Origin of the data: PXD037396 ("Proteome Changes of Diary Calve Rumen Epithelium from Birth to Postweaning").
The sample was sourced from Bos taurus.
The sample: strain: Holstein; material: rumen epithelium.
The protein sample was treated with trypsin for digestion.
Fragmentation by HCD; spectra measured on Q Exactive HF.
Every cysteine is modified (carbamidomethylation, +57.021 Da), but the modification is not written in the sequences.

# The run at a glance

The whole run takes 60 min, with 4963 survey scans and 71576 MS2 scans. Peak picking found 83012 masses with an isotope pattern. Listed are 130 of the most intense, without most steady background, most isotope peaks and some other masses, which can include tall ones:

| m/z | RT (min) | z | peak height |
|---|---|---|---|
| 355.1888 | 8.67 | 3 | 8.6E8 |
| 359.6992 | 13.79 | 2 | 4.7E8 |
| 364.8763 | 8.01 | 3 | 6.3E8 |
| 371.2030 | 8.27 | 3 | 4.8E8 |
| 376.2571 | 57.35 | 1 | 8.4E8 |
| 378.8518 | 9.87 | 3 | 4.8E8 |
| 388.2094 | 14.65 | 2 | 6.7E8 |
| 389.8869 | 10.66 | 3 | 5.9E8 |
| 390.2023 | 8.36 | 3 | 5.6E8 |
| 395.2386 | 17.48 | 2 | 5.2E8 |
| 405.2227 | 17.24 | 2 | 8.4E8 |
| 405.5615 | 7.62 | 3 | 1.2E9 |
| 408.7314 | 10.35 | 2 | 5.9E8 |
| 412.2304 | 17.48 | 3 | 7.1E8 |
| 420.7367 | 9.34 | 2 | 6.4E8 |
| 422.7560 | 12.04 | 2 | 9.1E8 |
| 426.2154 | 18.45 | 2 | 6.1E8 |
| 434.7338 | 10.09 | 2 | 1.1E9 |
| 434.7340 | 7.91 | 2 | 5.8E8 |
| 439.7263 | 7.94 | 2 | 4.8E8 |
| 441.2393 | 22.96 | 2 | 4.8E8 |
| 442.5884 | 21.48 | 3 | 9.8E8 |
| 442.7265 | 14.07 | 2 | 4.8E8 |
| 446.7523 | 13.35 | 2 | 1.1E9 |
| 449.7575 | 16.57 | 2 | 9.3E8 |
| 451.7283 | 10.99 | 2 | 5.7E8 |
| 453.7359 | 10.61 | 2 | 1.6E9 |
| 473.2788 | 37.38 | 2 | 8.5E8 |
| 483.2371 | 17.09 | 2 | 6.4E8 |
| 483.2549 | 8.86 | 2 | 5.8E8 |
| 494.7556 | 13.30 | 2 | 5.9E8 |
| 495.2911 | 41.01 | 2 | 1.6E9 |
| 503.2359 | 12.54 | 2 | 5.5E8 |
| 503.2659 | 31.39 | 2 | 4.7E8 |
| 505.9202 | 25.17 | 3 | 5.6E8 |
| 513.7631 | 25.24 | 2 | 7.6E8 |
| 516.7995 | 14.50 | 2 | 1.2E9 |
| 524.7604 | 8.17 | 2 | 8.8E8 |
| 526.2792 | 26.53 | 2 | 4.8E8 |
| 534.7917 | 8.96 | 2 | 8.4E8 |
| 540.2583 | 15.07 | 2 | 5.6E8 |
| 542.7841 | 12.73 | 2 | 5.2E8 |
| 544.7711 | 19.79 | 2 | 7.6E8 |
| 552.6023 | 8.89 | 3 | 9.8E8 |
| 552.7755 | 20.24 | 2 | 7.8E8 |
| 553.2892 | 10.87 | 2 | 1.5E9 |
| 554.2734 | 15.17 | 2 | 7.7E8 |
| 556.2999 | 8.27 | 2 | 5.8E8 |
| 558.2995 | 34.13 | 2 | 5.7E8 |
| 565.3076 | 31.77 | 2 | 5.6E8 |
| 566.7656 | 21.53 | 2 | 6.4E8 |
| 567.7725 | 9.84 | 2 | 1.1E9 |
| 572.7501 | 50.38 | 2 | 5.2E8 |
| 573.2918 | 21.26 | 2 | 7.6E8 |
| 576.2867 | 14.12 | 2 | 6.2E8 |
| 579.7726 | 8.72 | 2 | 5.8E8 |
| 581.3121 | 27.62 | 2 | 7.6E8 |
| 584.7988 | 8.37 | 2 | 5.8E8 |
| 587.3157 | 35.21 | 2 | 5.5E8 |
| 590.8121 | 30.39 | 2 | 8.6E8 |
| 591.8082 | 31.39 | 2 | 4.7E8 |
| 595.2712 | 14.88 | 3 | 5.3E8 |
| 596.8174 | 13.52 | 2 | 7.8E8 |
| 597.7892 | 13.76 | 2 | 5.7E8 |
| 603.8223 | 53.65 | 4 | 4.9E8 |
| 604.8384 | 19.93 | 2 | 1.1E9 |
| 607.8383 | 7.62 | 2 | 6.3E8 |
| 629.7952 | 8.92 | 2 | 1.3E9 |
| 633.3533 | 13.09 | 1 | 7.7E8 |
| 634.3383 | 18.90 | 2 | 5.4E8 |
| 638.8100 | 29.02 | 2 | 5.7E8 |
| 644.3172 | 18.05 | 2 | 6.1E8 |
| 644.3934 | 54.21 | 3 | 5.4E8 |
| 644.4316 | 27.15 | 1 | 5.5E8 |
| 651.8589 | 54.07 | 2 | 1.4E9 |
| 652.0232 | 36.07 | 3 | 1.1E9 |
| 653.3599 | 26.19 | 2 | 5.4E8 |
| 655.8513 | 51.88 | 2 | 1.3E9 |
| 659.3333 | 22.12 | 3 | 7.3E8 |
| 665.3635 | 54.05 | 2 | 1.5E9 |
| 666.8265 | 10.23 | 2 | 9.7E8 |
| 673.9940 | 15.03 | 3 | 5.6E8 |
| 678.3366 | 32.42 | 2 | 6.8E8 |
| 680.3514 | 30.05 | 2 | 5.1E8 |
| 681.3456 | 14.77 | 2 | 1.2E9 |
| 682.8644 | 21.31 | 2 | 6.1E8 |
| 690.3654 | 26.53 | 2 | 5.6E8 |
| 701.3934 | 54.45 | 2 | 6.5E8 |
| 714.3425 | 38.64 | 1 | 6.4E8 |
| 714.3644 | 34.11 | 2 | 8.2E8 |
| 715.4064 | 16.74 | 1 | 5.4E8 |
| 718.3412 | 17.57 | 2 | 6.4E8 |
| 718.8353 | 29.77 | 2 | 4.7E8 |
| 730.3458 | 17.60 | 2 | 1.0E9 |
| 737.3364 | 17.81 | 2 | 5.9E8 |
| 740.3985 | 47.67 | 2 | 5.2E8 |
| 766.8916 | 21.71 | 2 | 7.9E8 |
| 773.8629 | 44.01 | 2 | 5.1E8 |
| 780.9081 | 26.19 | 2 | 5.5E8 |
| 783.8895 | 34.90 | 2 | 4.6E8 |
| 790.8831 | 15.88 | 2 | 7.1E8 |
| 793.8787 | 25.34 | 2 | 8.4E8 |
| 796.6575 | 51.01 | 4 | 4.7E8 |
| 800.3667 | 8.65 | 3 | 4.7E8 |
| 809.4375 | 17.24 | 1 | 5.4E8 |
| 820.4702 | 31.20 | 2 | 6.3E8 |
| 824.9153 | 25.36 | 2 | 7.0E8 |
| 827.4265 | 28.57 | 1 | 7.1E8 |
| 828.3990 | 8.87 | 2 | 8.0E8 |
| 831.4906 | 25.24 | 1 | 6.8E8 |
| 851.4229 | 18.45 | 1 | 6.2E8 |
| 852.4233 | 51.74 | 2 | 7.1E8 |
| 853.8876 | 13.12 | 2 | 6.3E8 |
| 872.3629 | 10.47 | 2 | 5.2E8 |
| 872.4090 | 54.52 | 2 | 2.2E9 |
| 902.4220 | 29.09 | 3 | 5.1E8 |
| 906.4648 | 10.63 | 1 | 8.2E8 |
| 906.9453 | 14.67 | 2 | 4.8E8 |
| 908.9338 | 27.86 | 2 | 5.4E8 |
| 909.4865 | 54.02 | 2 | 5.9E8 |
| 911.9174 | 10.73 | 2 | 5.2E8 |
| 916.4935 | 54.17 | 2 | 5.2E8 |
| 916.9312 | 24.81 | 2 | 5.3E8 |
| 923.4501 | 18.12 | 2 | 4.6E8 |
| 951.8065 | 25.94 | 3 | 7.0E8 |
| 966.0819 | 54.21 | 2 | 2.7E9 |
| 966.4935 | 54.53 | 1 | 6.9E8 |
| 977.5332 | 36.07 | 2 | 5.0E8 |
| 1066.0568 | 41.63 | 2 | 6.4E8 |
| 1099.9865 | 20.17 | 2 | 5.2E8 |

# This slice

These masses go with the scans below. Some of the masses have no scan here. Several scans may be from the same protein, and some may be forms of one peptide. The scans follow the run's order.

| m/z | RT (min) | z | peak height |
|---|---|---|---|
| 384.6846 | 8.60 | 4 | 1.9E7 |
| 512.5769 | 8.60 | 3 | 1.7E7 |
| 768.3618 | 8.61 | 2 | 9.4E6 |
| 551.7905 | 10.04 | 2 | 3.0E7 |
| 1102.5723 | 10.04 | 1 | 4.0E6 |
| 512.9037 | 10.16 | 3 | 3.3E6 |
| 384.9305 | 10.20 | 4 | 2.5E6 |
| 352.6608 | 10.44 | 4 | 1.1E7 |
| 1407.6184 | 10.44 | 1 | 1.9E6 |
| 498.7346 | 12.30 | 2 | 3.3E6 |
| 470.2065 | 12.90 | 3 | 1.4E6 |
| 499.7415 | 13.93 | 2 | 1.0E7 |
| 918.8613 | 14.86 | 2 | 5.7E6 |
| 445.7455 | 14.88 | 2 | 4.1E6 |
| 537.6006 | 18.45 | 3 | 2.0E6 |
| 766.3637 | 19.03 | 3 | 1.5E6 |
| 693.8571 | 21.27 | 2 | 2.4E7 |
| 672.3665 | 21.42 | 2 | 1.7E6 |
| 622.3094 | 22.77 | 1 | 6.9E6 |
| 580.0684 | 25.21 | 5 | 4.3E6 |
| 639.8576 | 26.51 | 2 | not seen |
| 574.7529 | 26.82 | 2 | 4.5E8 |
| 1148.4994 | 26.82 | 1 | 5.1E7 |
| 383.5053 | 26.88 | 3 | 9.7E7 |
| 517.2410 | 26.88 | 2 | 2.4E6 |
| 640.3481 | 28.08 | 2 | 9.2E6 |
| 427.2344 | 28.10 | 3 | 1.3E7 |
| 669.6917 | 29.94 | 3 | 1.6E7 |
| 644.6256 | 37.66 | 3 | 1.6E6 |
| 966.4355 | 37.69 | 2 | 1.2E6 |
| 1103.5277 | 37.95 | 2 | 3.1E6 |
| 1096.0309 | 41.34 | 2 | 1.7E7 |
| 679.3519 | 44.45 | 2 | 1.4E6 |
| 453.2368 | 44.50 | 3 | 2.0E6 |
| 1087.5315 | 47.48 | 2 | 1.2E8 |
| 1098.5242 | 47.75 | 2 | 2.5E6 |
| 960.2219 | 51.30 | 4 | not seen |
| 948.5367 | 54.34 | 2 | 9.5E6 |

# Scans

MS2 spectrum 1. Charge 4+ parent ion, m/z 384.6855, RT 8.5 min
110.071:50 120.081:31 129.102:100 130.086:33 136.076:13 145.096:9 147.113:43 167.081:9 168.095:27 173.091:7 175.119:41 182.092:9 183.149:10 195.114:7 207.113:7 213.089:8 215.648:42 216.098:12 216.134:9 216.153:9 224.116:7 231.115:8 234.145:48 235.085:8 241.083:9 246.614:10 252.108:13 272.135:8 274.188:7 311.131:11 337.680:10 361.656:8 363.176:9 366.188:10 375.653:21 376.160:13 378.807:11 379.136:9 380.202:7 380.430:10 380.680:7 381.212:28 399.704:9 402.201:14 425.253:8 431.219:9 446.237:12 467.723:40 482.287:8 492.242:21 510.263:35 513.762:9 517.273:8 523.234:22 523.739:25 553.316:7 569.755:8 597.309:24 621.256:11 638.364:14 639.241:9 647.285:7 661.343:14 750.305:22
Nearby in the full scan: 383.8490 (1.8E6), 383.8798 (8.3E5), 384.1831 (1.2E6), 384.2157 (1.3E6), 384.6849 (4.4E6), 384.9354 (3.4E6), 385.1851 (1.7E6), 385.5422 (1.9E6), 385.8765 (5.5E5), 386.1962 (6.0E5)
Top candidate: KNHEEEMKEFSK, probability 0.99
From: IF rod domain-containing protein (KRT13, A0A3Q1LJB2)
Fragment annotation:
147.113 y1
234.145 y2
381.212 y3
510.263 y4
638.364 y5
647.285 y10++
380.202 b3
129.102 y1-H2O
130.086 y1-NH3
216.134 y2-H2O
492.242 y4-H2O
363.176 b3-NH3
182.092 b3-NH3++
246.614 b4-NH3++
621.256 b5-NH3
311.131 b5-NH3++
750.305 b6-NH3
375.653 b6-NH3++
569.755 b9-NH3++
380.430 parent-NH3++++
224.116 int. NH-CO
252.108 int. NH
110.071 imm H
120.081 imm F
380.680 parent-NH3++++ isotope

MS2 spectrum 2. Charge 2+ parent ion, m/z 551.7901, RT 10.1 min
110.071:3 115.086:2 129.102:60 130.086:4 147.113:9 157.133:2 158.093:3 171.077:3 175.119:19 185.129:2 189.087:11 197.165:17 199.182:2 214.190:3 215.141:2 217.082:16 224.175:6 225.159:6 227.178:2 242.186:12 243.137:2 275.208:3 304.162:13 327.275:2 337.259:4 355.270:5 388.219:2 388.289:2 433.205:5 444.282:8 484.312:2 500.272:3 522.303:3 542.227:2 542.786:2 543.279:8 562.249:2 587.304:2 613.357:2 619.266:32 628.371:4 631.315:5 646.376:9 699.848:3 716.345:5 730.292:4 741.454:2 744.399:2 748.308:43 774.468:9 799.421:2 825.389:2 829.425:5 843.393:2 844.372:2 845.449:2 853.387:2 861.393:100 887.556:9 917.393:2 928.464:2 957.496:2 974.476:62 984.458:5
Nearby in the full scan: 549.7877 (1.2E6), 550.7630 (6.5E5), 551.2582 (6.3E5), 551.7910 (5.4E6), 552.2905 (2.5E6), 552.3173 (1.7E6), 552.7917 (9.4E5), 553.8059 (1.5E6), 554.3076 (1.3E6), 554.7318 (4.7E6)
Top candidate: KLLEGEEER, probability 0.99
From: Prelamin-A/C (LMNA, A0AAA9SIS5)
Fragment annotation:
175.119 y1
304.162 y2
433.205 y3
562.249 y4
619.266 y5
748.308 y6
861.393 y7
974.476 y8
242.186 b2
355.270 b3
484.312 b4
799.421 b7
928.464 b8
158.093 y1-NH3
730.292 y6-H2O
844.372 y7-NH3
224.175 b2-H2O
225.159 b2-NH3
337.259 b3-H2O
214.190 a2
327.275 a3
542.786 parent-H2O++
543.279 parent-NH3++

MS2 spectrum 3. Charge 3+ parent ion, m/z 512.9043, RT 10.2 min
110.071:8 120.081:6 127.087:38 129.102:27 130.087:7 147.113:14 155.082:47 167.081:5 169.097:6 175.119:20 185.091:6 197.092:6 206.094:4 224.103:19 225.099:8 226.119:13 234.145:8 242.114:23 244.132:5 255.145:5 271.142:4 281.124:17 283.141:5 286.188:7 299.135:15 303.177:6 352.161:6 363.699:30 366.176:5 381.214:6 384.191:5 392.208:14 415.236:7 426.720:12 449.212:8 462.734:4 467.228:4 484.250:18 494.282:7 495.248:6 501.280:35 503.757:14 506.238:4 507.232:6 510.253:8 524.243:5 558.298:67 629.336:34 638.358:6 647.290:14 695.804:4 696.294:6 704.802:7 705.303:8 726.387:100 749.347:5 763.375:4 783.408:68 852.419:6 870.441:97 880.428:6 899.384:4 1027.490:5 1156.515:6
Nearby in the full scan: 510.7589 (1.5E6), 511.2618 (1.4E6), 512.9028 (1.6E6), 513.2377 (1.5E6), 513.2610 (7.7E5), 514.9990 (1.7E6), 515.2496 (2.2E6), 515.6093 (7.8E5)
Against scan 1, this peptide measures about 0.98 Da heavier. Recurring here: that scan's y1, y2, y3, y4, y5 and y10++.
Top candidate: KN(+0.98)HEEEMKEFSK, probability 0.90
From: IF rod domain-containing protein (KRT13, A0A3Q1LJB2)
Fragment annotation:
147.113 y1
234.145 y2
381.214 y3
510.253 y4
638.358 y5
1027.490 y8
647.290 y10++
704.802 y11++
244.132 b2
1156.515 b9
695.804 b11++
129.102 y1-H2O
130.087 y1-NH3
880.428 y7-H2O
696.294 y11-NH3++
226.119 b2-H2O
507.232 parent-NH3+++
110.071 imm H
120.081 imm F
705.303 y11++ isotope

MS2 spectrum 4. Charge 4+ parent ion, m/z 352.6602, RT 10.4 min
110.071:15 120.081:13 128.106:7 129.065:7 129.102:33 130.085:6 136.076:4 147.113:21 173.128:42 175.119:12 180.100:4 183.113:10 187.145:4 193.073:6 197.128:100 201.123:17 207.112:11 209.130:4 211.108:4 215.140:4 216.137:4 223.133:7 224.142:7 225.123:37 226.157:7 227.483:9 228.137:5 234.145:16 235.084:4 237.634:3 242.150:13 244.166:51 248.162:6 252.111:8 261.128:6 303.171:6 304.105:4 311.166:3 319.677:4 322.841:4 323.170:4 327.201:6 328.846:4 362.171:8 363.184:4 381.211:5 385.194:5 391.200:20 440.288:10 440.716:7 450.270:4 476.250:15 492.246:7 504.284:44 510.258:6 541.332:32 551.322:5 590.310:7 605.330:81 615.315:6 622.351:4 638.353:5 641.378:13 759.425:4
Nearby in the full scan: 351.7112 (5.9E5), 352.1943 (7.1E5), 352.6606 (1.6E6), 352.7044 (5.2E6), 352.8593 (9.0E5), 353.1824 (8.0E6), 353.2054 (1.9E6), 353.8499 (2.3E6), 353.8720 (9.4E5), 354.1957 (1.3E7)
Relative to scan 1, this peptide measures about 128.10 Da lighter. Recurring here: that scan's y1, y2, y3, y4 and y5.
Top candidate: NHEEEMKEFSK, probability 0.99
From: IF rod domain-containing protein (KRT13, A0A3Q1LJB2)
Fragment annotation:
147.113 y1
234.145 y2
381.211 y3
510.258 y4
638.353 y5
319.677 y5++
385.194 y6++
252.111 b2
129.102 y1-H2O
130.085 y1-NH3
216.137 y2-H2O
492.246 y4-H2O
311.166 y5-NH3++
440.716 y7-H2O++
235.084 b2-NH3
110.071 imm H
120.081 imm F

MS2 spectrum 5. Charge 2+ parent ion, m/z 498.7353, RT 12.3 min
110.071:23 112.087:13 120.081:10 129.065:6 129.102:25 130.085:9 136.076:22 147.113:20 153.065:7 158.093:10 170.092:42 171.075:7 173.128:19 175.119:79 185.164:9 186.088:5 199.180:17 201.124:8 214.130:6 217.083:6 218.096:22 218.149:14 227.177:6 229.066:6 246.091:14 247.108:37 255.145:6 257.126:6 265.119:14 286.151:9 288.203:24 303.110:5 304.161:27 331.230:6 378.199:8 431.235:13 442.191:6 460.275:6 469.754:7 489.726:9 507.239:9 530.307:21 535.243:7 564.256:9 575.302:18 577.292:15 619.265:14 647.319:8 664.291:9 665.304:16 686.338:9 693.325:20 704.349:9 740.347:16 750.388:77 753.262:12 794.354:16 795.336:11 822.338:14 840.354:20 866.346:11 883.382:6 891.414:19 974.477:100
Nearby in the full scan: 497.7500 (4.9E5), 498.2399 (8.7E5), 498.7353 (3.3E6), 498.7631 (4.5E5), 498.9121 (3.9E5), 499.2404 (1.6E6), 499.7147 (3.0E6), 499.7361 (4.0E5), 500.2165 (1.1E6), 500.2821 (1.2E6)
Against scan 2, this peptide measures about 106.11 Da lighter. Recurring here: scan 2's y1, y2 and y5. Moved by the same mass: scan 2's b4 to 378.199 (b3 here), b8 to 822.338 (b7 here).
Top candidate: LLEGEEER and a sodium ion in place of a proton (+21.982 Da), position not fixed by the fragments, probability 0.90
From: Prelamin-A/C (LMNA, A0AAA9SIS5)
Fragment annotation:
175.119 y1
304.161 y2
619.265 y5
883.382 y7
442.191 y7++
227.177 b2
378.199 b3
564.256 b5
822.338 b7
158.093 y1-NH3
286.151 y2-H2O
753.262 y6-NH3
866.346 y7-NH3
199.180 a2
794.354 a7
489.726 parent-H2O++
112.087 imm R-NH3

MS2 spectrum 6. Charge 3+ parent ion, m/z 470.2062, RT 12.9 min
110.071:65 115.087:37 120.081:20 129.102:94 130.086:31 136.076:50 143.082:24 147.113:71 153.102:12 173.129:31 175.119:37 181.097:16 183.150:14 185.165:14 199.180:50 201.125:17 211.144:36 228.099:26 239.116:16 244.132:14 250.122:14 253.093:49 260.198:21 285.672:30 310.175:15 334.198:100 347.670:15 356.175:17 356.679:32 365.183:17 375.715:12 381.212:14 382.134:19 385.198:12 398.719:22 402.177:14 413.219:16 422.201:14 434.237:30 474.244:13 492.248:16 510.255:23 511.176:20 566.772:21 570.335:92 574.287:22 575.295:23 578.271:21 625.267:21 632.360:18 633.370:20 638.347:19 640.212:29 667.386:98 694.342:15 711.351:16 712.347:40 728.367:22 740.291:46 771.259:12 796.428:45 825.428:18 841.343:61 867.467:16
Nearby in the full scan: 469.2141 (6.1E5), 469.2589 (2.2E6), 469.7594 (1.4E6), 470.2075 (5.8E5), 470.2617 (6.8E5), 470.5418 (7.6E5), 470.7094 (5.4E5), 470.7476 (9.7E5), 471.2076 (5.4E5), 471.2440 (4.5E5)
Relative to scan 4, this peptide measures about 0.99 Da heavier. Shared peaks include that scan's y1, y3, y4, y5 and y6++. Shifted by that mass: scan 4's b2 to 253.093.
Top candidate: N(+0.98)HEEEMKEFSK, probability 0.98
From: IF rod domain-containing protein (KRT13, A0A3Q1LJB2)
Fragment annotation:
147.113 y1
381.212 y3
510.255 y4
638.347 y5
385.198 y6++
253.093 b2
382.134 b3
511.176 b4
771.259 b6
129.102 y1-H2O
130.086 y1-NH3
492.248 y4-H2O
110.071 imm H
120.081 imm F

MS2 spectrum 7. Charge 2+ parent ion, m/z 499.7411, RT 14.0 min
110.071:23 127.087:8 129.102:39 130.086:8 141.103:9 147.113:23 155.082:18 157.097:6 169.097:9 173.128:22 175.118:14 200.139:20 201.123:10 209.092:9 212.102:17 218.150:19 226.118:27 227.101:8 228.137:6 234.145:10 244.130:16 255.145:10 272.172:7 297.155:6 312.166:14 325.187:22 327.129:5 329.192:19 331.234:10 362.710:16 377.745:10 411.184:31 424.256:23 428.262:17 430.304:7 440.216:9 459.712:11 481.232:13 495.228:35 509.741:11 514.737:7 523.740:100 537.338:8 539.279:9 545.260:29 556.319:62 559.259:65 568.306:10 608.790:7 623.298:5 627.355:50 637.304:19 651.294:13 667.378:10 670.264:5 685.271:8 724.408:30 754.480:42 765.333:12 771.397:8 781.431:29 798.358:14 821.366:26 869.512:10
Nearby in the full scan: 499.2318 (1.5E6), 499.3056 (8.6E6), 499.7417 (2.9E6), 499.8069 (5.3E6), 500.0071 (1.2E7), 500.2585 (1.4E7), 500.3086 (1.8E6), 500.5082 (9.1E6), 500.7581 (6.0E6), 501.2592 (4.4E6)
Top candidate: SLLEGQDSK and a sodium ion in place of a proton (+21.982 Da), position not fixed by the fragments, probability 0.40
From: IF rod domain-containing protein (KRT13, A0A3Q1LJB2), if the peptide is right
Fragment annotation:
147.113 y1
234.145 y2
685.271 y6
798.358 y7
201.123 b2
765.333 b7
129.102 y1-H2O
130.086 y1-NH3
173.128 a2

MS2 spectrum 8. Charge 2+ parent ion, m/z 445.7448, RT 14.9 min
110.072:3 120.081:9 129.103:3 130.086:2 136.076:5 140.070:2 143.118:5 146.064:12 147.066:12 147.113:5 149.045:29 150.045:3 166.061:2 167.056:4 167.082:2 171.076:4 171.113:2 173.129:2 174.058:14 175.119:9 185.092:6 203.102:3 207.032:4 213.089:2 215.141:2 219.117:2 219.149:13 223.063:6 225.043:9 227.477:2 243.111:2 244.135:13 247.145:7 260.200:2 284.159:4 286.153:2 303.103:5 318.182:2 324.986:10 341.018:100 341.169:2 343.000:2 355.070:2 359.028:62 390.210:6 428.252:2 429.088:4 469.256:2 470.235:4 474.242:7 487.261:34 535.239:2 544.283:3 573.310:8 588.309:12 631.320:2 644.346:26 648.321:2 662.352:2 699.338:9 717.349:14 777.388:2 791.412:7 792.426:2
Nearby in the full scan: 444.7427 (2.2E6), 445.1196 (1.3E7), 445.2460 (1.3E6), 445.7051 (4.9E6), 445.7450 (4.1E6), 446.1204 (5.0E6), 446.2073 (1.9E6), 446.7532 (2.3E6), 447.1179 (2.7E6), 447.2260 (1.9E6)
Top candidate: VFAVNQGR, probability 0.99
From: Fibronectin (FN1, P07589)
Fragment annotation:
175.119 y1
474.242 y4
573.310 y5
644.346 y6
791.412 y7
247.145 b2
318.182 b3
699.338 b7-NH3
219.149 a2
120.081 imm F

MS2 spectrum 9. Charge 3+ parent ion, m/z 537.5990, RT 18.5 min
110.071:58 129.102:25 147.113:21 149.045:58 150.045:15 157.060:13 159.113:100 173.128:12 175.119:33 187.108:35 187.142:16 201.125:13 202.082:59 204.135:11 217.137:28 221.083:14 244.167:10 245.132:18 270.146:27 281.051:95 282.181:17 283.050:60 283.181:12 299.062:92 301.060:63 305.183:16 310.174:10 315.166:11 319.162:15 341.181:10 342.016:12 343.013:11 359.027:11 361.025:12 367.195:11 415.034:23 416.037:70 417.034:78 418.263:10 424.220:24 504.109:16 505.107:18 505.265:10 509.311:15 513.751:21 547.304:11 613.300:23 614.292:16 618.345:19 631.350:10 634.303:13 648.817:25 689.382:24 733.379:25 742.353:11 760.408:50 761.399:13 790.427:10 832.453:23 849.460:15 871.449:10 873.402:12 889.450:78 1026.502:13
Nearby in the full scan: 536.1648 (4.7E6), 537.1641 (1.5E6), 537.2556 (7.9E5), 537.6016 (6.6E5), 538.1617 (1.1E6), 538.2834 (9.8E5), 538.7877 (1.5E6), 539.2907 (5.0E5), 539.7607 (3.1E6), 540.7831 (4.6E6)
Top candidate: SNLAGAAHEELQQSR, probability 0.95
From: Prelamin-A/C (LMNA, A0AAA9SIS5)
Fragment annotation:
175.119 y1
631.350 y5
1026.502 y8
513.751 y8++
613.300 y11++
648.817 y12++
202.082 b2
315.166 b3
110.071 imm H

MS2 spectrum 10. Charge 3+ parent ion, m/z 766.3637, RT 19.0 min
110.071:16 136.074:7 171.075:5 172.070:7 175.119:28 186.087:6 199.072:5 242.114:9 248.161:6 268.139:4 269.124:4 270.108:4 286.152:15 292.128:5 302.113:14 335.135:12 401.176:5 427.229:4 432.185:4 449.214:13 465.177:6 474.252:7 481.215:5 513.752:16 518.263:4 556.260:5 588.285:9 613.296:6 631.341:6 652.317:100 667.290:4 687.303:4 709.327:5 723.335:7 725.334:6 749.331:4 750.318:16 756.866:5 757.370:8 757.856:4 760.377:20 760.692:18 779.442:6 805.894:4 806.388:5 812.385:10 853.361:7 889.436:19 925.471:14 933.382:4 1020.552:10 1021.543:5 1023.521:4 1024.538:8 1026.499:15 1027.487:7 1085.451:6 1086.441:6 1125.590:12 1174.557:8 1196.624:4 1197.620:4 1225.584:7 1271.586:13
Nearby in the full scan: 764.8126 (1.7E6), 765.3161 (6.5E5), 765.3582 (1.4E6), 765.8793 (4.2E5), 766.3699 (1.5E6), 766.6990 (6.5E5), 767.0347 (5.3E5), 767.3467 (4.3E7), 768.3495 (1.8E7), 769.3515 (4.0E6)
Relative to scan 9, the neutral mass is about 686.29 Da heavier. Shared peaks include scan 9's y1, y5, y8, y8++ and y11++.
Top candidate: QSAERN(+0.98)SNLAGAAHEELQQSR, probability 0.75 or QSAER(+0.98)NSNLAGAAHEELQQSR, probability 0.05 or Q(+0.98)SAERNSNLAGAAHEELQQSR, probability 0.05
From: Prelamin-A/C (LMNA, A0AAA9SIS5)
Fragment annotation under the best match:
175.119 y1
518.263 y4
631.341 y5
889.436 y7
1026.499 y8
513.752 y8++
1225.584 y11
613.296 y11++
805.894 y15++
687.303 b6
1271.586 b13
199.072 b2-NH3
269.124 b3-H2O
270.108 b3-NH3
556.260 b11-H2O++
760.692 parent-NH3+++
401.176 int. ERN(+0.98)
110.071 imm H
806.388 y15++ isotope

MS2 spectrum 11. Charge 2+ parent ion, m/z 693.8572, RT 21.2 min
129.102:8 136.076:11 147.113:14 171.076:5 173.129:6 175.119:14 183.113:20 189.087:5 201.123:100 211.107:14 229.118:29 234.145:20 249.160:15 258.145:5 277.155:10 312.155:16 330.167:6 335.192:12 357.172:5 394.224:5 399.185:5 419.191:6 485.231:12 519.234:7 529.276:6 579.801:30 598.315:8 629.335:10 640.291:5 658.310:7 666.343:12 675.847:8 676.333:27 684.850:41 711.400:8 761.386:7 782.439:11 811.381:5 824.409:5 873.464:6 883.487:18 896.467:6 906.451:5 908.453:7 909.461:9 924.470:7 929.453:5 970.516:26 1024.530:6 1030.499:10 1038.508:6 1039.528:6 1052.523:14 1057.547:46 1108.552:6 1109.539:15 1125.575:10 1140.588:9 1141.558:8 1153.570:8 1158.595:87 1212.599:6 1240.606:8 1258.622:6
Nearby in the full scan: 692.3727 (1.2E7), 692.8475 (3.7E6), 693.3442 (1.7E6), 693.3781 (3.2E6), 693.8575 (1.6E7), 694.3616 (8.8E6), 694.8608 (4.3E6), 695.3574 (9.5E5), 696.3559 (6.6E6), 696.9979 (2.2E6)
Top candidate: none found

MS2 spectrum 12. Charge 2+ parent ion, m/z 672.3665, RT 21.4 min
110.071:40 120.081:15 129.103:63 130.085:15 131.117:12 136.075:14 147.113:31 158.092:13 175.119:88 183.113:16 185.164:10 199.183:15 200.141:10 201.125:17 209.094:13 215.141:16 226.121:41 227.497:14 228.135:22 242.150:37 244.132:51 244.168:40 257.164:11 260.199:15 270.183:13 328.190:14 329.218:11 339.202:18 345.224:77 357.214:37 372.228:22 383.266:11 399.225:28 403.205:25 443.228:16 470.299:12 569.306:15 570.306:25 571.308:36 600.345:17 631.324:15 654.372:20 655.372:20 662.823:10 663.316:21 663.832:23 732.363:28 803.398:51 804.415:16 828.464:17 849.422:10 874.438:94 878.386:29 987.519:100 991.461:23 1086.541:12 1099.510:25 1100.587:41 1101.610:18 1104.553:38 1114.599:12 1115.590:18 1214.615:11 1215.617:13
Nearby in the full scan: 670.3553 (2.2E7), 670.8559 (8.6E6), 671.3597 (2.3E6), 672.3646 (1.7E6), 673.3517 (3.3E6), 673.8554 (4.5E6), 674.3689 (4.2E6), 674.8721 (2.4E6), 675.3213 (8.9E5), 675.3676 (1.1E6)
Top candidate: DKILAATIDNNR, probability 0.99
From: IF rod domain-containing protein (KRT13, A0A3Q1LJB2)
Fragment annotation:
175.119 y1
403.205 y3
631.324 y5
732.363 y6
803.398 y7
874.438 y8
987.519 y9
244.132 b2
357.214 b3
470.299 b4
158.092 y1-NH3
226.121 b2-H2O
339.202 b3-H2O
329.218 a3

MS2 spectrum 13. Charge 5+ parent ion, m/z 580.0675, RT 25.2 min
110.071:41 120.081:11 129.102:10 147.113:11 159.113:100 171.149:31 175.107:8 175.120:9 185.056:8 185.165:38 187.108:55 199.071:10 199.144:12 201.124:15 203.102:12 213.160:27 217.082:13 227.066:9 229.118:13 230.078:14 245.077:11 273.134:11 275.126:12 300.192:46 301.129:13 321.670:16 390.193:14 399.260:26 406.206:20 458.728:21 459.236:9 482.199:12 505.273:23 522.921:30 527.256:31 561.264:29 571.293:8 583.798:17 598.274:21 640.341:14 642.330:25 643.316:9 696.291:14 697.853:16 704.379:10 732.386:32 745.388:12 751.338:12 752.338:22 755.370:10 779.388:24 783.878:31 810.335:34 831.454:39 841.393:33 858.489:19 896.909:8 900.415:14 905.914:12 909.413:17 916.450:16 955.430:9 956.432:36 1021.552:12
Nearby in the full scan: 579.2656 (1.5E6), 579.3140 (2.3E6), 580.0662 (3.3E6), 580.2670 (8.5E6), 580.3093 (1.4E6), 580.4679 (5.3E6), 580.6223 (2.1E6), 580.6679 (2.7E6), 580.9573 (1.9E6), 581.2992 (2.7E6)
Top candidate: SVIVVEDDNDEDGDDLLHHHHVSGSR, probability 0.99
From: a variant or close relative of Prelamin-A/C (LMNA, A0AAA9SIS5)
Fragment annotation:
175.120 y1
406.206 y4
505.273 y5
642.330 y6
321.670 y6++
779.388 y7
390.193 y7++
916.450 y8
458.728 y8++
527.256 y9++
583.798 y10++
640.341 y11++
697.853 y12++
755.370 y13++
783.878 y14++
522.921 y14+++
841.393 y15++
561.264 y15+++
905.914 y16++
187.108 b2
300.192 b3
399.260 b4
752.338 b20+++
896.909 y16-H2O++
159.113 a2
171.149 int. VV-CO
185.165 int. VI-CO
199.144 int. VV
201.124 int. VE-CO
213.160 int. VI
217.082 int. ED-CO
227.066 int. ED-H2O
229.118 int. VE
230.078 int. DN
245.077 int. ED
275.126 int. HH
110.071 imm H
Further peaks fit a co-eluting peptide: HESQVDNVVNDLKDK, 3+, precursor 580.62. Ions: y1 147.113, b4 482.199, b6 696.291, y6 732.386, b7 810.335, y7 831.454

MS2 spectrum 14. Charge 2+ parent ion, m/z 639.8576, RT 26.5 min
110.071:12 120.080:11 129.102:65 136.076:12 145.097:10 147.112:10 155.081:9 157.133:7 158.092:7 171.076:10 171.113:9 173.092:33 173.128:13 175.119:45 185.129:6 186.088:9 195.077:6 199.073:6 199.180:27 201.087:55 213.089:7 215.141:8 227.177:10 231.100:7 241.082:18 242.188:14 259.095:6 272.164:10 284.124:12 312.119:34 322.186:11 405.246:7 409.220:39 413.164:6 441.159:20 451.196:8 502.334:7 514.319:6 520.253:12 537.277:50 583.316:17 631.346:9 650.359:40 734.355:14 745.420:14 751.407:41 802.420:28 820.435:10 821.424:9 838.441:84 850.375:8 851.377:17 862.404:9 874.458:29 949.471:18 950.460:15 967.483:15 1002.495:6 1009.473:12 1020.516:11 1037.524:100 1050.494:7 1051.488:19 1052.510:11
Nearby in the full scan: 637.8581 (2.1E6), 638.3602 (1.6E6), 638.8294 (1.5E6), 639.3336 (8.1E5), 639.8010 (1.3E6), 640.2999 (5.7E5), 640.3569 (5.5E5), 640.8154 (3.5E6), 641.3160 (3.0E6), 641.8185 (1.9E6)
Top candidate: LKYENELTLR, probability 0.99
From: IF rod domain-containing protein (KRT13, A0A3Q1LJB2)
Fragment annotation:
175.119 y1
502.334 y4
745.420 y6
874.458 y7
1037.524 y8
583.316 y9++
242.188 b2
405.246 b3
158.092 y1-NH3
1020.516 y8-NH3
631.346 parent-NH3++
136.076 imm Y

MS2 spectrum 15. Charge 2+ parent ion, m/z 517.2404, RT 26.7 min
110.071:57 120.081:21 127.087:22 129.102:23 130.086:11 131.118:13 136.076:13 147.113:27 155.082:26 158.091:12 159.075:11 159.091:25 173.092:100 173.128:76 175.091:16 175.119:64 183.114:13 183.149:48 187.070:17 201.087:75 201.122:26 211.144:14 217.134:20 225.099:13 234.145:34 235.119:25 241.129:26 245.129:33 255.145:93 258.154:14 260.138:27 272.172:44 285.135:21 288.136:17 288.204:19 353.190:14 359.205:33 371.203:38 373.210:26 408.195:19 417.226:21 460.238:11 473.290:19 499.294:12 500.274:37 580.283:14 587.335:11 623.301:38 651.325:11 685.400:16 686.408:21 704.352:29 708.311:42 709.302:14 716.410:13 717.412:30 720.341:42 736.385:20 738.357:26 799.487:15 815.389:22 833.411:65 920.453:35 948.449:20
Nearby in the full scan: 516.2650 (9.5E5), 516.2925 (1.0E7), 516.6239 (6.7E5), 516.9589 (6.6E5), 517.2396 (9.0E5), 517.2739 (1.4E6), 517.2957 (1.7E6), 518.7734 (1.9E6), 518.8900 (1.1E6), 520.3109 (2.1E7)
Top candidate: AEEWFHSK, probability 0.98
From: IF rod domain-containing protein (KRT13, A0A3Q1LJB2)
Fragment annotation:
147.113 y1
234.145 y2
371.203 y3
704.352 y5
201.087 b2
129.102 y1-H2O
130.086 y1-NH3
353.190 y3-H2O
815.389 y6-H2O
408.195 y6-H2O++
173.092 a2
110.071 imm H
120.081 imm F
159.091 imm W

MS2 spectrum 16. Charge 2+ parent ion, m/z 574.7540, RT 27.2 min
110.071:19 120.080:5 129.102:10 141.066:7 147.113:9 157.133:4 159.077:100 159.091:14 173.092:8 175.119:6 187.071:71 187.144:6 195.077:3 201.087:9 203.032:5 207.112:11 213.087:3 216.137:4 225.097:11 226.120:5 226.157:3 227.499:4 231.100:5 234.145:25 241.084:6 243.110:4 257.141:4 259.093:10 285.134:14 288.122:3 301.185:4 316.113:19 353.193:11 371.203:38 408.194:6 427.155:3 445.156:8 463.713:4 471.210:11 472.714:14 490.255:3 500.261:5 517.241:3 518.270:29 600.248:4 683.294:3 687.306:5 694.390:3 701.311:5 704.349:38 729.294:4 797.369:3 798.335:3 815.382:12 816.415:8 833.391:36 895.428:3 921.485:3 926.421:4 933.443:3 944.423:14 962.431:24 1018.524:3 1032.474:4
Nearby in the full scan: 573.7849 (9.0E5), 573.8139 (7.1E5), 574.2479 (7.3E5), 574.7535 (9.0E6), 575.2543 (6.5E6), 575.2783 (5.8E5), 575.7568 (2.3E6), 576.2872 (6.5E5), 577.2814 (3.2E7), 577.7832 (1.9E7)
Against scan 15, this peptide measures about 115.03 Da heavier. Shared peaks include scan 15's y1, y2, y3 and y5. Moved by the same mass: scan 15's b2 to 316.113 (b3 here).
Top candidate: DAEEWFHSK, probability 0.99
From: IF rod domain-containing protein (KRT13, A0A3Q1LJB2)
Fragment annotation:
147.113 y1
234.145 y2
371.203 y3
518.270 y4
704.349 y5
833.391 y6
962.431 y7
517.241 y8++
187.071 b2
316.113 b3
445.156 b4
129.102 y1-H2O
216.137 y2-H2O
353.193 y3-H2O
500.261 y4-H2O
815.382 y6-H2O
408.194 y6-H2O++
944.423 y7-H2O
472.714 y7-H2O++
159.077 a2
288.122 a3
173.092 int. AE-CO
201.087 int. AE
225.097 int. HS
241.084 int. EE-H2O
257.141 int. FH-CO
259.093 int. EE
285.134 int. FH
471.210 int. WFH
110.071 imm H
120.080 imm F
159.091 imm W

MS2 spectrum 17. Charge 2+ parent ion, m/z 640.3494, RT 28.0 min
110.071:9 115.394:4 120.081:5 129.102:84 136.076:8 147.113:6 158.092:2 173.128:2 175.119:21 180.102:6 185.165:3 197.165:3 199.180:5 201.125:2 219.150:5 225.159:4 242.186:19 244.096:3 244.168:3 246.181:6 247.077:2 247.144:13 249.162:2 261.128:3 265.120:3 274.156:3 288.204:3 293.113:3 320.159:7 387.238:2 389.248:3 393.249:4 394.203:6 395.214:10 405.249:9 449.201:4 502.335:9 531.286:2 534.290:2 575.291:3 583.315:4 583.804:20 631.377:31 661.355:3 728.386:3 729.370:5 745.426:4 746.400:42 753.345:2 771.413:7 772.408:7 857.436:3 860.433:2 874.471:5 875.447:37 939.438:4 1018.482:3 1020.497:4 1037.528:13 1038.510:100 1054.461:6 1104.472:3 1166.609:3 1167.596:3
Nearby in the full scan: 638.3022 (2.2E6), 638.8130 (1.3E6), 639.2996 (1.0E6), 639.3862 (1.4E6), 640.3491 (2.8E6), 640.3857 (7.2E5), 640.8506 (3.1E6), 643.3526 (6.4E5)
Relative to scan 14, this peptide measures about 0.98 Da heavier. Shared peaks include scan 14's b2, b3, y1 and y4. Shifted by that mass, divided by the ion's charge: that scan's y6 to 746.400, y7 to 875.447, y8 to 1038.510, y9++ to 583.804.
Top candidate: LKYEN(+0.98)ELTLR, probability 0.99
From: IF rod domain-containing protein (KRT13, A0A3Q1LJB2)
Fragment annotation:
175.119 y1
288.204 y2
389.248 y3
502.335 y4
631.377 y5
746.400 y6
875.447 y7
1038.510 y8
1166.609 y9
583.804 y9++
242.186 b2
405.249 b3
534.290 b4
158.092 y1-NH3
728.386 y6-H2O
729.370 y6-NH3
857.436 y7-H2O
1020.497 y8-H2O
575.291 y9-NH3++
225.159 b2-NH3
387.238 b3-H2O
265.120 int. YE-CO
293.113 int. YE
136.076 imm Y

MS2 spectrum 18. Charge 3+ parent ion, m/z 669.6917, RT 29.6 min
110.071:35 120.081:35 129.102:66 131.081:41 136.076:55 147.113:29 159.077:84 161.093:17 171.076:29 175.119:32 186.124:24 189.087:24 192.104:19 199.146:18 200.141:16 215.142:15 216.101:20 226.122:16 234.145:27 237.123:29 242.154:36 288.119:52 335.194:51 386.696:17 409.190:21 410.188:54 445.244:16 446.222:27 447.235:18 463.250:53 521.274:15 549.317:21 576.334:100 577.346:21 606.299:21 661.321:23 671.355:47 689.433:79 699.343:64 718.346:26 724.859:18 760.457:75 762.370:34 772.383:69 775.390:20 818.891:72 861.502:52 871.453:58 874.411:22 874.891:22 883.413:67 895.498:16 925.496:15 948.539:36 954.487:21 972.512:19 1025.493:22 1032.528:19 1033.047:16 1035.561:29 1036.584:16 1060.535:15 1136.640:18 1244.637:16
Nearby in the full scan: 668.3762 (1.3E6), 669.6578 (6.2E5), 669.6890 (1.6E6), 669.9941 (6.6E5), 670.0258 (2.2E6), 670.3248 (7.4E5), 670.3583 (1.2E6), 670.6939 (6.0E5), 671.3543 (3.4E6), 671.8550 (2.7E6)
Top candidate: SAELNKEVTSSTALIQTSK, probability 0.99
From: IF rod domain-containing protein (KRT13, A0A3Q1LJB2)
Fragment annotation:
147.113 y1
234.145 y2
335.194 y3
463.250 y4
576.334 y5
760.457 y7
861.502 y8
948.539 y9
1035.561 y10
159.077 b2
288.119 b3
772.383 b7
386.696 b7++
871.453 b8
972.512 b9
129.102 y1-H2O
445.244 y4-H2O
446.222 y4-NH3
954.487 b9-H2O
131.081 a2
161.093 int. TS-CO
171.076 int. TS-H2O
189.087 int. TS

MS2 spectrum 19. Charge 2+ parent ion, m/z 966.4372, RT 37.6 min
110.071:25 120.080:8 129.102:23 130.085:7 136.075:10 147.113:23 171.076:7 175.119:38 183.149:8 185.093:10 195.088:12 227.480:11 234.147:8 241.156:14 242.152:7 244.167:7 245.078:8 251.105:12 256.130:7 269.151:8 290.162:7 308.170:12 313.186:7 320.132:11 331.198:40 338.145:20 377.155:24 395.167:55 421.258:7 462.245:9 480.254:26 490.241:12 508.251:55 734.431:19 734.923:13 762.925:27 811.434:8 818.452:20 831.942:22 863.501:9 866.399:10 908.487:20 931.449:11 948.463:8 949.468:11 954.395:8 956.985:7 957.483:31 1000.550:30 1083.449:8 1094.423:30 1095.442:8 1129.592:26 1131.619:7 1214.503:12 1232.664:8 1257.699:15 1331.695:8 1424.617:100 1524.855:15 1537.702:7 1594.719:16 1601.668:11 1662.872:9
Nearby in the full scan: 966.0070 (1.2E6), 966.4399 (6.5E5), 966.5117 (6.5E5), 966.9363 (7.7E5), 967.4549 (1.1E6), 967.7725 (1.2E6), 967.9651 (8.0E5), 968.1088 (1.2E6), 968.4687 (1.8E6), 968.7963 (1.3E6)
Top candidate: EAHGLPIMESNCFDPSK, probability 0.99
From: NADH dehydrogenase [ubiquinone] 1 beta subcomplex subunit 11, mitochondrial (NDUFB11, Q8HXG5)
Fragment annotation:
147.113 y1
234.147 y2
331.198 y3
954.395 y8
1083.449 y9
1424.617 y12
1537.702 y13
1594.719 y14
866.399 y15++
338.145 b3
395.167 b4
508.251 b5
1601.668 b14
129.102 y1-H2O
130.085 y1-NH3
313.186 y3-H2O
320.132 b3-H2O
377.155 b4-H2O
490.241 b5-H2O
480.254 a5
185.093 int. PS
195.088 int. HG
308.170 int. HGL
110.071 imm H
120.080 imm F

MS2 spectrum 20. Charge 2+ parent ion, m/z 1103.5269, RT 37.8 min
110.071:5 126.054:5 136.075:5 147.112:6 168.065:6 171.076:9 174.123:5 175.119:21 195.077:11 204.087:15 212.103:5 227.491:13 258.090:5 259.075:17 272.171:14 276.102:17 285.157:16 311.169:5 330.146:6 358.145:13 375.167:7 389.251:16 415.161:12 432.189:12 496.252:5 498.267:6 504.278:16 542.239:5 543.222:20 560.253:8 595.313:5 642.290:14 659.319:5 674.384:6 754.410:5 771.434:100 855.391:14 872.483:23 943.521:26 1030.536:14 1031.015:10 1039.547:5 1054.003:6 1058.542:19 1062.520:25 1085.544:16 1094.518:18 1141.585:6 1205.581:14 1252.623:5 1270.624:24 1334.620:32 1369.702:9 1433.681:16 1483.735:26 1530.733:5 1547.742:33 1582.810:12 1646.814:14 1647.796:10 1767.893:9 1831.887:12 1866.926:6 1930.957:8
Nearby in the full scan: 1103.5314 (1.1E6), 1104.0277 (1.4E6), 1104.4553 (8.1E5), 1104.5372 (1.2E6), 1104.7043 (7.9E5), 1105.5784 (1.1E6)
Top candidate: QM(+15.99)VGQVNVEM(+15.99)DATPGIDLTR, probability 0.99
From: IF rod domain-containing protein (KRT13, A0A3Q1LJB2)
Fragment annotation:
175.119 y1
389.251 y3
504.278 y4
674.384 y6
771.434 y7
872.483 y8
943.521 y9
1058.542 y10
1205.581 y11
1334.620 y12
1433.681 y13
1547.742 y14
1646.814 y15
1831.887 y17
1930.957 y18
276.102 b2
375.167 b3
432.189 b4
560.253 b5
659.319 b6
754.410 y7-NH3
1141.585 y11-CH4SO
1270.624 y12-CH4SO
1369.702 y13-CH4SO
1483.735 y14-CH4SO
1582.810 y15-CH4SO
1767.893 y17-CH4SO
212.103 b2-CH4SO
258.090 b2-H2O
259.075 b2-NH3
311.169 b3-CH4SO
358.145 b3-NH3
415.161 b4-NH3
496.252 b5-CH4SO
542.239 b5-H2O
543.222 b5-NH3
642.290 b6-NH3
855.391 b8-NH3
1094.518 parent-H2O++
285.157 int. VGQ

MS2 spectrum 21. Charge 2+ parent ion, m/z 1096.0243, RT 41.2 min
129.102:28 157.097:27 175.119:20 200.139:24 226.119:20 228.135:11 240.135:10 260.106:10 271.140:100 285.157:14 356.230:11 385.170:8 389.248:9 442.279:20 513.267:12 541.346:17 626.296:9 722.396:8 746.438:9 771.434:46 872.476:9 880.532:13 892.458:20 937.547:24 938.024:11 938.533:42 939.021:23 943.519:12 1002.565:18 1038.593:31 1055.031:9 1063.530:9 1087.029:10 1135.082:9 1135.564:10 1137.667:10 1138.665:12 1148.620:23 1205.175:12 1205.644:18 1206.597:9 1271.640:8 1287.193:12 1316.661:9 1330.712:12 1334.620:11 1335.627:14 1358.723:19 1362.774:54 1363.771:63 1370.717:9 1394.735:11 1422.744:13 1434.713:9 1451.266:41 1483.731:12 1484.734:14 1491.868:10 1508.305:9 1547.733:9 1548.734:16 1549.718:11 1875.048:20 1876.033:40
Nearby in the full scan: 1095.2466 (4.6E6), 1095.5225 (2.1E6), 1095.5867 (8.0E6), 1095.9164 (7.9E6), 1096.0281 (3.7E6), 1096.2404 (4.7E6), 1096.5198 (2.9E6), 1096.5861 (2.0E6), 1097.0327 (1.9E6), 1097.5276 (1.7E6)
Relative to scan 20, the neutral mass is about 15.01 Da lighter. Shared peaks include scan 20's y1, y3, y7, y8, y9 and y12.
Top candidate: QMVGQVN(+0.98)VEM(+15.99)DATPGIDLTR, probability 0.60 or QMVGQVNVEM(+15.99)DATPGIDLTR selected as M+1, probability 0.15 or QMVGQ(+0.98)VNVEM(+15.99)DATPGIDLTR, probability 0.10
From: IF rod domain-containing protein (KRT13, A0A3Q1LJB2)
Fragment annotation under the best match:
175.119 y1
389.248 y3
771.434 y7
872.476 y8
943.519 y9
1334.620 y12
260.106 b2
626.296 b6-NH3
1335.627 y12 isotope

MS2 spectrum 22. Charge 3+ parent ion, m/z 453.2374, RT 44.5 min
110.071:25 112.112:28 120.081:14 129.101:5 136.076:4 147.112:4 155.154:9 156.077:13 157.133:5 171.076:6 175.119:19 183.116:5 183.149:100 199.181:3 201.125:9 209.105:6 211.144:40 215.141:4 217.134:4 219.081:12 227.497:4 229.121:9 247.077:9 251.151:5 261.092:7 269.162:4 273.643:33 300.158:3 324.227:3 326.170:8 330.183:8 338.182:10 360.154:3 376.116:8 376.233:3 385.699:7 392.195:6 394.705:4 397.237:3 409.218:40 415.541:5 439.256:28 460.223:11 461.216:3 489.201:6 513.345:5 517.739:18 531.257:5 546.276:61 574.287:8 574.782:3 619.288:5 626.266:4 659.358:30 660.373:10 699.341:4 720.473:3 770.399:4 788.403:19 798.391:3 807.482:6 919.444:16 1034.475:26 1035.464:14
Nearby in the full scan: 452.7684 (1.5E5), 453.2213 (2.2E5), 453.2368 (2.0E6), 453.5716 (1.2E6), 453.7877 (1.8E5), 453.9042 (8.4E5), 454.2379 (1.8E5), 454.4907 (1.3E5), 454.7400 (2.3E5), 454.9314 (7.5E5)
Top candidate: (+26.02)-LALDMEIHAYR, probability 0.85
From: Prelamin-A/C (LMNA, A0AAA9SIS5)
Fragment annotation:
175.119 y1
338.182 y2
409.218 y3
546.276 y4
273.643 y4++
659.358 y5
330.183 y5++
788.403 y6
394.705 y6++
919.444 y7
460.223 y7++
1034.475 y8
517.739 y8++
574.287 y9++
211.144 b2
324.227 b3
439.256 b4
699.341 b6
392.195 y3-NH3
770.399 y6-H2O
385.699 y6-H2O++
112.112 a1
183.149 a2
209.105 int. HA
251.151 int. IH
261.092 int. ME
376.116 int. DME
489.201 int. LDME
110.071 imm H
136.076 imm Y

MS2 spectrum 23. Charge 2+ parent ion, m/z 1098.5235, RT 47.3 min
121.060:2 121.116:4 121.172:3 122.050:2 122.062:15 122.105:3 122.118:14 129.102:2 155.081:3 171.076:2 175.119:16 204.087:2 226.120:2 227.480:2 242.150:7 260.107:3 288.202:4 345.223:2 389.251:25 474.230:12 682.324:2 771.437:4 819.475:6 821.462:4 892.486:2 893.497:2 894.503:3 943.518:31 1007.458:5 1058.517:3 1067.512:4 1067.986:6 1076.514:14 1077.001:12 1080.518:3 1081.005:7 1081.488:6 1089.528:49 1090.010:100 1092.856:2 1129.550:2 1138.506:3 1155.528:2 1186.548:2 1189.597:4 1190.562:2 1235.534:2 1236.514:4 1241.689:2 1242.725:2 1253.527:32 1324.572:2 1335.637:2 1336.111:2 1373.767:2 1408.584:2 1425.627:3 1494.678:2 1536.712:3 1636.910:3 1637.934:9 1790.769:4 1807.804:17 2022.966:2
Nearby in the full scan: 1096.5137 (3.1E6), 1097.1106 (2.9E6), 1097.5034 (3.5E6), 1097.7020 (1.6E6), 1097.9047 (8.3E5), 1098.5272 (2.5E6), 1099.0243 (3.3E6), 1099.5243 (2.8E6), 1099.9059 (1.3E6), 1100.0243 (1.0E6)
Top candidate: QMVGQVNVEMDATPGIDLTR with a sodium ion in place of a proton (+21.982 Da) (unlocalised), probability 0.40
From: IF rod domain-containing protein (KRT13, A0A3Q1LJB2), if the peptide is right
Fragment annotation:
175.119 y1
389.251 y3
771.437 y7
943.518 y9
1189.597 y11
260.107 b2
1007.458 b9
1138.506 b10
1253.527 b11
1324.572 b12
1425.627 b13
1807.804 b17
1536.712 y14-NH3
1235.534 b11-H2O
1236.514 b11-NH3
1408.584 b13-NH3
1790.769 b17-NH3
1089.528 parent-H2O++
1090.010 parent-NH3++
155.081 int. PG

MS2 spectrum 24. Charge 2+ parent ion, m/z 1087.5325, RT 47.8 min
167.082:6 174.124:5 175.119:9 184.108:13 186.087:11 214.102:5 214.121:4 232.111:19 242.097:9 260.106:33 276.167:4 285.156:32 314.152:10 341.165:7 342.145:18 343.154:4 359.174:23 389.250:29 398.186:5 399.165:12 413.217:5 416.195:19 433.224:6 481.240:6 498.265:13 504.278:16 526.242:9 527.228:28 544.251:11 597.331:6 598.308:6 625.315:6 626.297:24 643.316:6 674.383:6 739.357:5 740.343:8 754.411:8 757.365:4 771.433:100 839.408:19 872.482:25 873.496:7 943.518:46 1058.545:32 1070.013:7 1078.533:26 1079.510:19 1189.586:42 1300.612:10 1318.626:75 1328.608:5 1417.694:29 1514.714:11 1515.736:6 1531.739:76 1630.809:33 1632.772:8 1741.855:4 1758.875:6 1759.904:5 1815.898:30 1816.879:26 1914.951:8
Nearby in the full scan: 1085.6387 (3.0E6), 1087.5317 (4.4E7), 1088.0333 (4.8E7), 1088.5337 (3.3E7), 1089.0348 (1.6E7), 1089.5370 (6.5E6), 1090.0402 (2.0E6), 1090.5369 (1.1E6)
Compared with scan 20, this peptide measures about 31.99 Da lighter. Shared peaks include scan 20's y1, y3, y4, y6, y7, y8, y9 and y10.
Top candidate: QMVGQVNVEMDATPGIDLTR, probability 0.99
From: IF rod domain-containing protein (KRT13, A0A3Q1LJB2)
Fragment annotation:
175.119 y1
276.167 y2
389.250 y3
504.278 y4
674.383 y6
771.433 y7
872.482 y8
943.518 y9
1058.545 y10
1189.586 y11
1318.626 y12
1417.694 y13
1531.739 y14
1630.809 y15
1758.875 y16
1815.898 y17
1914.951 y18
260.106 b2
359.174 b3
416.195 b4
544.251 b5
643.316 b6
757.365 b7
754.411 y7-NH3
1300.612 y12-H2O
1514.714 y14-NH3
1741.855 y16-NH3
242.097 b2-H2O
341.165 b3-H2O
342.145 b3-NH3
398.186 b4-H2O
399.165 b4-NH3
526.242 b5-H2O
527.228 b5-NH3
625.315 b6-H2O
626.297 b6-NH3
739.357 b7-H2O
740.343 b7-NH3
839.408 b8-NH3
232.111 a2
1078.533 parent-H2O++
186.087 int. GQ
285.156 int. VGQ

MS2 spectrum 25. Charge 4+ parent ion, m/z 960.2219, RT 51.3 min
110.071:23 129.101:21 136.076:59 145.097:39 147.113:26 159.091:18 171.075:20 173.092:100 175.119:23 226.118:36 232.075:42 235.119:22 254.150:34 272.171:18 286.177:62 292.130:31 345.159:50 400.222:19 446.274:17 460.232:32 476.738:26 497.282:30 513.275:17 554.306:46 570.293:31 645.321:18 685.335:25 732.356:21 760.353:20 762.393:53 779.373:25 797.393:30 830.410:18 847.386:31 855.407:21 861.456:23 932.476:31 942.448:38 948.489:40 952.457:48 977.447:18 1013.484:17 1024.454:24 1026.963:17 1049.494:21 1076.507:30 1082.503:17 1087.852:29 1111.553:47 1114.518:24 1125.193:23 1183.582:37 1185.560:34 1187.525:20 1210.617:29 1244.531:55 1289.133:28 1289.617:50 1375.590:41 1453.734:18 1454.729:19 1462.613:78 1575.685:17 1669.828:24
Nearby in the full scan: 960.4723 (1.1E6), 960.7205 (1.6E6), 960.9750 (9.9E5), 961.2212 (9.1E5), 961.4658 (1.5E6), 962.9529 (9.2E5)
Top candidate: TAIYQPQPHPQPPPYGHCVTDSGVVYSVGMQWLK, probability 0.90
From: Fibronectin (FN1, P07589)
Fragment annotation:
147.113 y1
446.274 y3
762.393 y6
861.456 y7
948.489 y8
1111.553 y9
1210.617 y10
1453.734 y13
1669.828 y15
1289.133 y23++
1087.852 y29+++
173.092 b2
286.177 b3
129.101 y1-H2O
1026.963 b18-NH3++
1076.507 b19-NH3++
145.097 a2
460.232 int. PQPH
685.335 int. PQPHPQ
110.071 imm H
136.076 imm Y
159.091 imm W
1454.729 y13 isotope

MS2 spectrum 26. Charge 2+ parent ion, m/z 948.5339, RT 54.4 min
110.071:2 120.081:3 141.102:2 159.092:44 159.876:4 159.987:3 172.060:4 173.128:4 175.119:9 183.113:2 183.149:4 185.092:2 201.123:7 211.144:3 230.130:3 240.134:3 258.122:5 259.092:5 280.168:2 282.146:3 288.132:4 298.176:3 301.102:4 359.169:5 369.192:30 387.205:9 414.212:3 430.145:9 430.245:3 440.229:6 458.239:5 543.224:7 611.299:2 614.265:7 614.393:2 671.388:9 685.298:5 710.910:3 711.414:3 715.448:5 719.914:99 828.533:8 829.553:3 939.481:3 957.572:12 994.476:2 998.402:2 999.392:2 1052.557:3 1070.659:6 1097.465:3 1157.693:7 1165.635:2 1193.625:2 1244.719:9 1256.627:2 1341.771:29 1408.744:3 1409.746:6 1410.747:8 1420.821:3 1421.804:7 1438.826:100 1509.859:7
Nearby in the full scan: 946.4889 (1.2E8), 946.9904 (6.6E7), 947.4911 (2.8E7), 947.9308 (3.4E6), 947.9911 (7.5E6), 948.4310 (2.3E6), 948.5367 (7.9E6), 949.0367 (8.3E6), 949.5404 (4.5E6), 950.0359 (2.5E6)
Top candidate: VTWAPPSSIELTNLLVR, probability 0.99
From: Fibronectin (FN1, P07589)
Fragment annotation:
175.119 y1
614.393 y5
715.448 y6
828.533 y7
957.572 y8
1070.659 y9
1157.693 y10
1244.719 y11
1341.771 y12
671.388 y12++
1438.826 y13
719.914 y13++
1509.859 y14
201.123 b2
387.205 b3
458.239 b4
939.481 b9
1420.821 y13-H2O
1421.804 y13-NH3
710.910 y13-H2O++
183.113 b2-H2O
369.192 b3-H2O
440.229 b4-H2O
173.128 a2
430.245 a4
185.092 int. PS
230.130 int. WA-CO
258.122 int. WA
282.146 int. PPS
288.132 int. TW
359.169 int. TWA
611.299 int. PPSSIE
159.092 imm W
711.414 y13-H2O++ isotope

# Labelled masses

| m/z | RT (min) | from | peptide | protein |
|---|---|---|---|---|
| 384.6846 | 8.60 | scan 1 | KNHEEEMKEFSK | KRT13 |
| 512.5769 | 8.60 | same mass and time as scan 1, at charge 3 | KNHEEEMKEFSK | KRT13 |
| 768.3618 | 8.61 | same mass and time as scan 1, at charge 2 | KNHEEEMKEFSK | KRT13 |
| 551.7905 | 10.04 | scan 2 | KLLEGEEER | LMNA |
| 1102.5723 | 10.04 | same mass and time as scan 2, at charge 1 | KLLEGEEER | LMNA |
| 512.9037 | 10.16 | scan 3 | KN(+0.98)HEEEMKEFSK | KRT13 |
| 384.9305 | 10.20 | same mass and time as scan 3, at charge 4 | KN(+0.98)HEEEMKEFSK | KRT13 |
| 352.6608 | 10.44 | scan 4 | NHEEEMKEFSK | KRT13 |
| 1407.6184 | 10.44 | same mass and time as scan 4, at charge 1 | NHEEEMKEFSK | KRT13 |
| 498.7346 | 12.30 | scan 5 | LLEGEEER + a sodium ion in place of a proton (+21.982 Da) (site open) | LMNA |
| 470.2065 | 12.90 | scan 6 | N(+0.98)HEEEMKEFSK | KRT13 |
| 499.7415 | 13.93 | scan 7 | SLLEGQDSK + a sodium ion in place of a proton (+21.982 Da) (site open) (only a guess) | KRT13, if the peptide is right |
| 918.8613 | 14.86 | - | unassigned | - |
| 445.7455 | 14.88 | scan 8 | VFAVNQGR | FN1 |
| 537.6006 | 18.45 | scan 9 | SNLAGAAHEELQQSR | LMNA |
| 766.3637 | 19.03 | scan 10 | QSAERN(+0.98)SNLAGAAHEELQQSR (site uncertain) | LMNA |
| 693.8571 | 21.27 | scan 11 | unassigned | - |
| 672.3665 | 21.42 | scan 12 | DKILAATIDNNR | KRT13 |
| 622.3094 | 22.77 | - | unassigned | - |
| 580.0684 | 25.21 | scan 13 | SVIVVEDDNDEDGDDLLHHHHVSGSR | a variant or close relative of LMNA |
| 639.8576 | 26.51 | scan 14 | LKYENELTLR | KRT13 |
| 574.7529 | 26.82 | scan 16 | DAEEWFHSK | KRT13 |
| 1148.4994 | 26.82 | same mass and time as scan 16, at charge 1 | DAEEWFHSK | KRT13 |
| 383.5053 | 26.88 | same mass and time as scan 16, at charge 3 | DAEEWFHSK | KRT13 |
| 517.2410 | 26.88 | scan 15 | AEEWFHSK | KRT13 |
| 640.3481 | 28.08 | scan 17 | LKYEN(+0.98)ELTLR | KRT13 |
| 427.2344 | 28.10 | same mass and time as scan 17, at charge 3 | LKYEN(+0.98)ELTLR | KRT13 |
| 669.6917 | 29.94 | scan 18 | SAELNKEVTSSTALIQTSK | KRT13 |
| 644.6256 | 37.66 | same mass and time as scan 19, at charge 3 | EAHGLPIMESNCFDPSK | NDUFB11 |
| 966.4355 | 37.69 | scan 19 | EAHGLPIMESNCFDPSK | NDUFB11 |
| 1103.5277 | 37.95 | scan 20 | QM(+15.99)VGQVNVEM(+15.99)DATPGIDLTR | KRT13 |
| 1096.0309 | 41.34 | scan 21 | QMVGQVN(+0.98)VEM(+15.99)DATPGIDLTR (modification uncertain) | KRT13 |
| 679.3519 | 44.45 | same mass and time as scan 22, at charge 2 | (+26.02)-LALDMEIHAYR | LMNA |
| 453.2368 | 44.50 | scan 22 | (+26.02)-LALDMEIHAYR | LMNA |
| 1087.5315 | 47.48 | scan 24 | QMVGQVNVEMDATPGIDLTR | KRT13 |
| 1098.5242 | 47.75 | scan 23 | QMVGQVNVEMDATPGIDLTR with a sodium ion in place of a proton (+21.982 Da); the site is not settled (only a guess) | KRT13, if the peptide is right |
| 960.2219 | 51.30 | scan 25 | TAIYQPQPHPQPPPYGHCVTDSGVVYSVGMQWLK | FN1 |
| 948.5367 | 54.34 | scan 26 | VTWAPPSSIELTNLLVR | FN1 |

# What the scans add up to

- Scans 1, 3, 4, 6, 12, 14, 15, 16, 17, 18, 20, 21 and 24: 8 peptides of IF rod domain-containing protein (KRT13, A0A3Q1LJB2). These scans cover residues 160-171, 188-197, 237-268 and 287-314 of its 415 residues. Scans 7 and 23 may belong here too.
- Scans 2, 5, 9, 10, 13 and 22: 6 peptides of Prelamin-A/C (LMNA, A0AAA9SIS5) or of its close relatives.
- Scans 8, 25 and 26: 3 peptides of Fibronectin (FN1, P07589). These scans cover residues 292-325, 978-985 and 1377-1393 of its 2478 residues.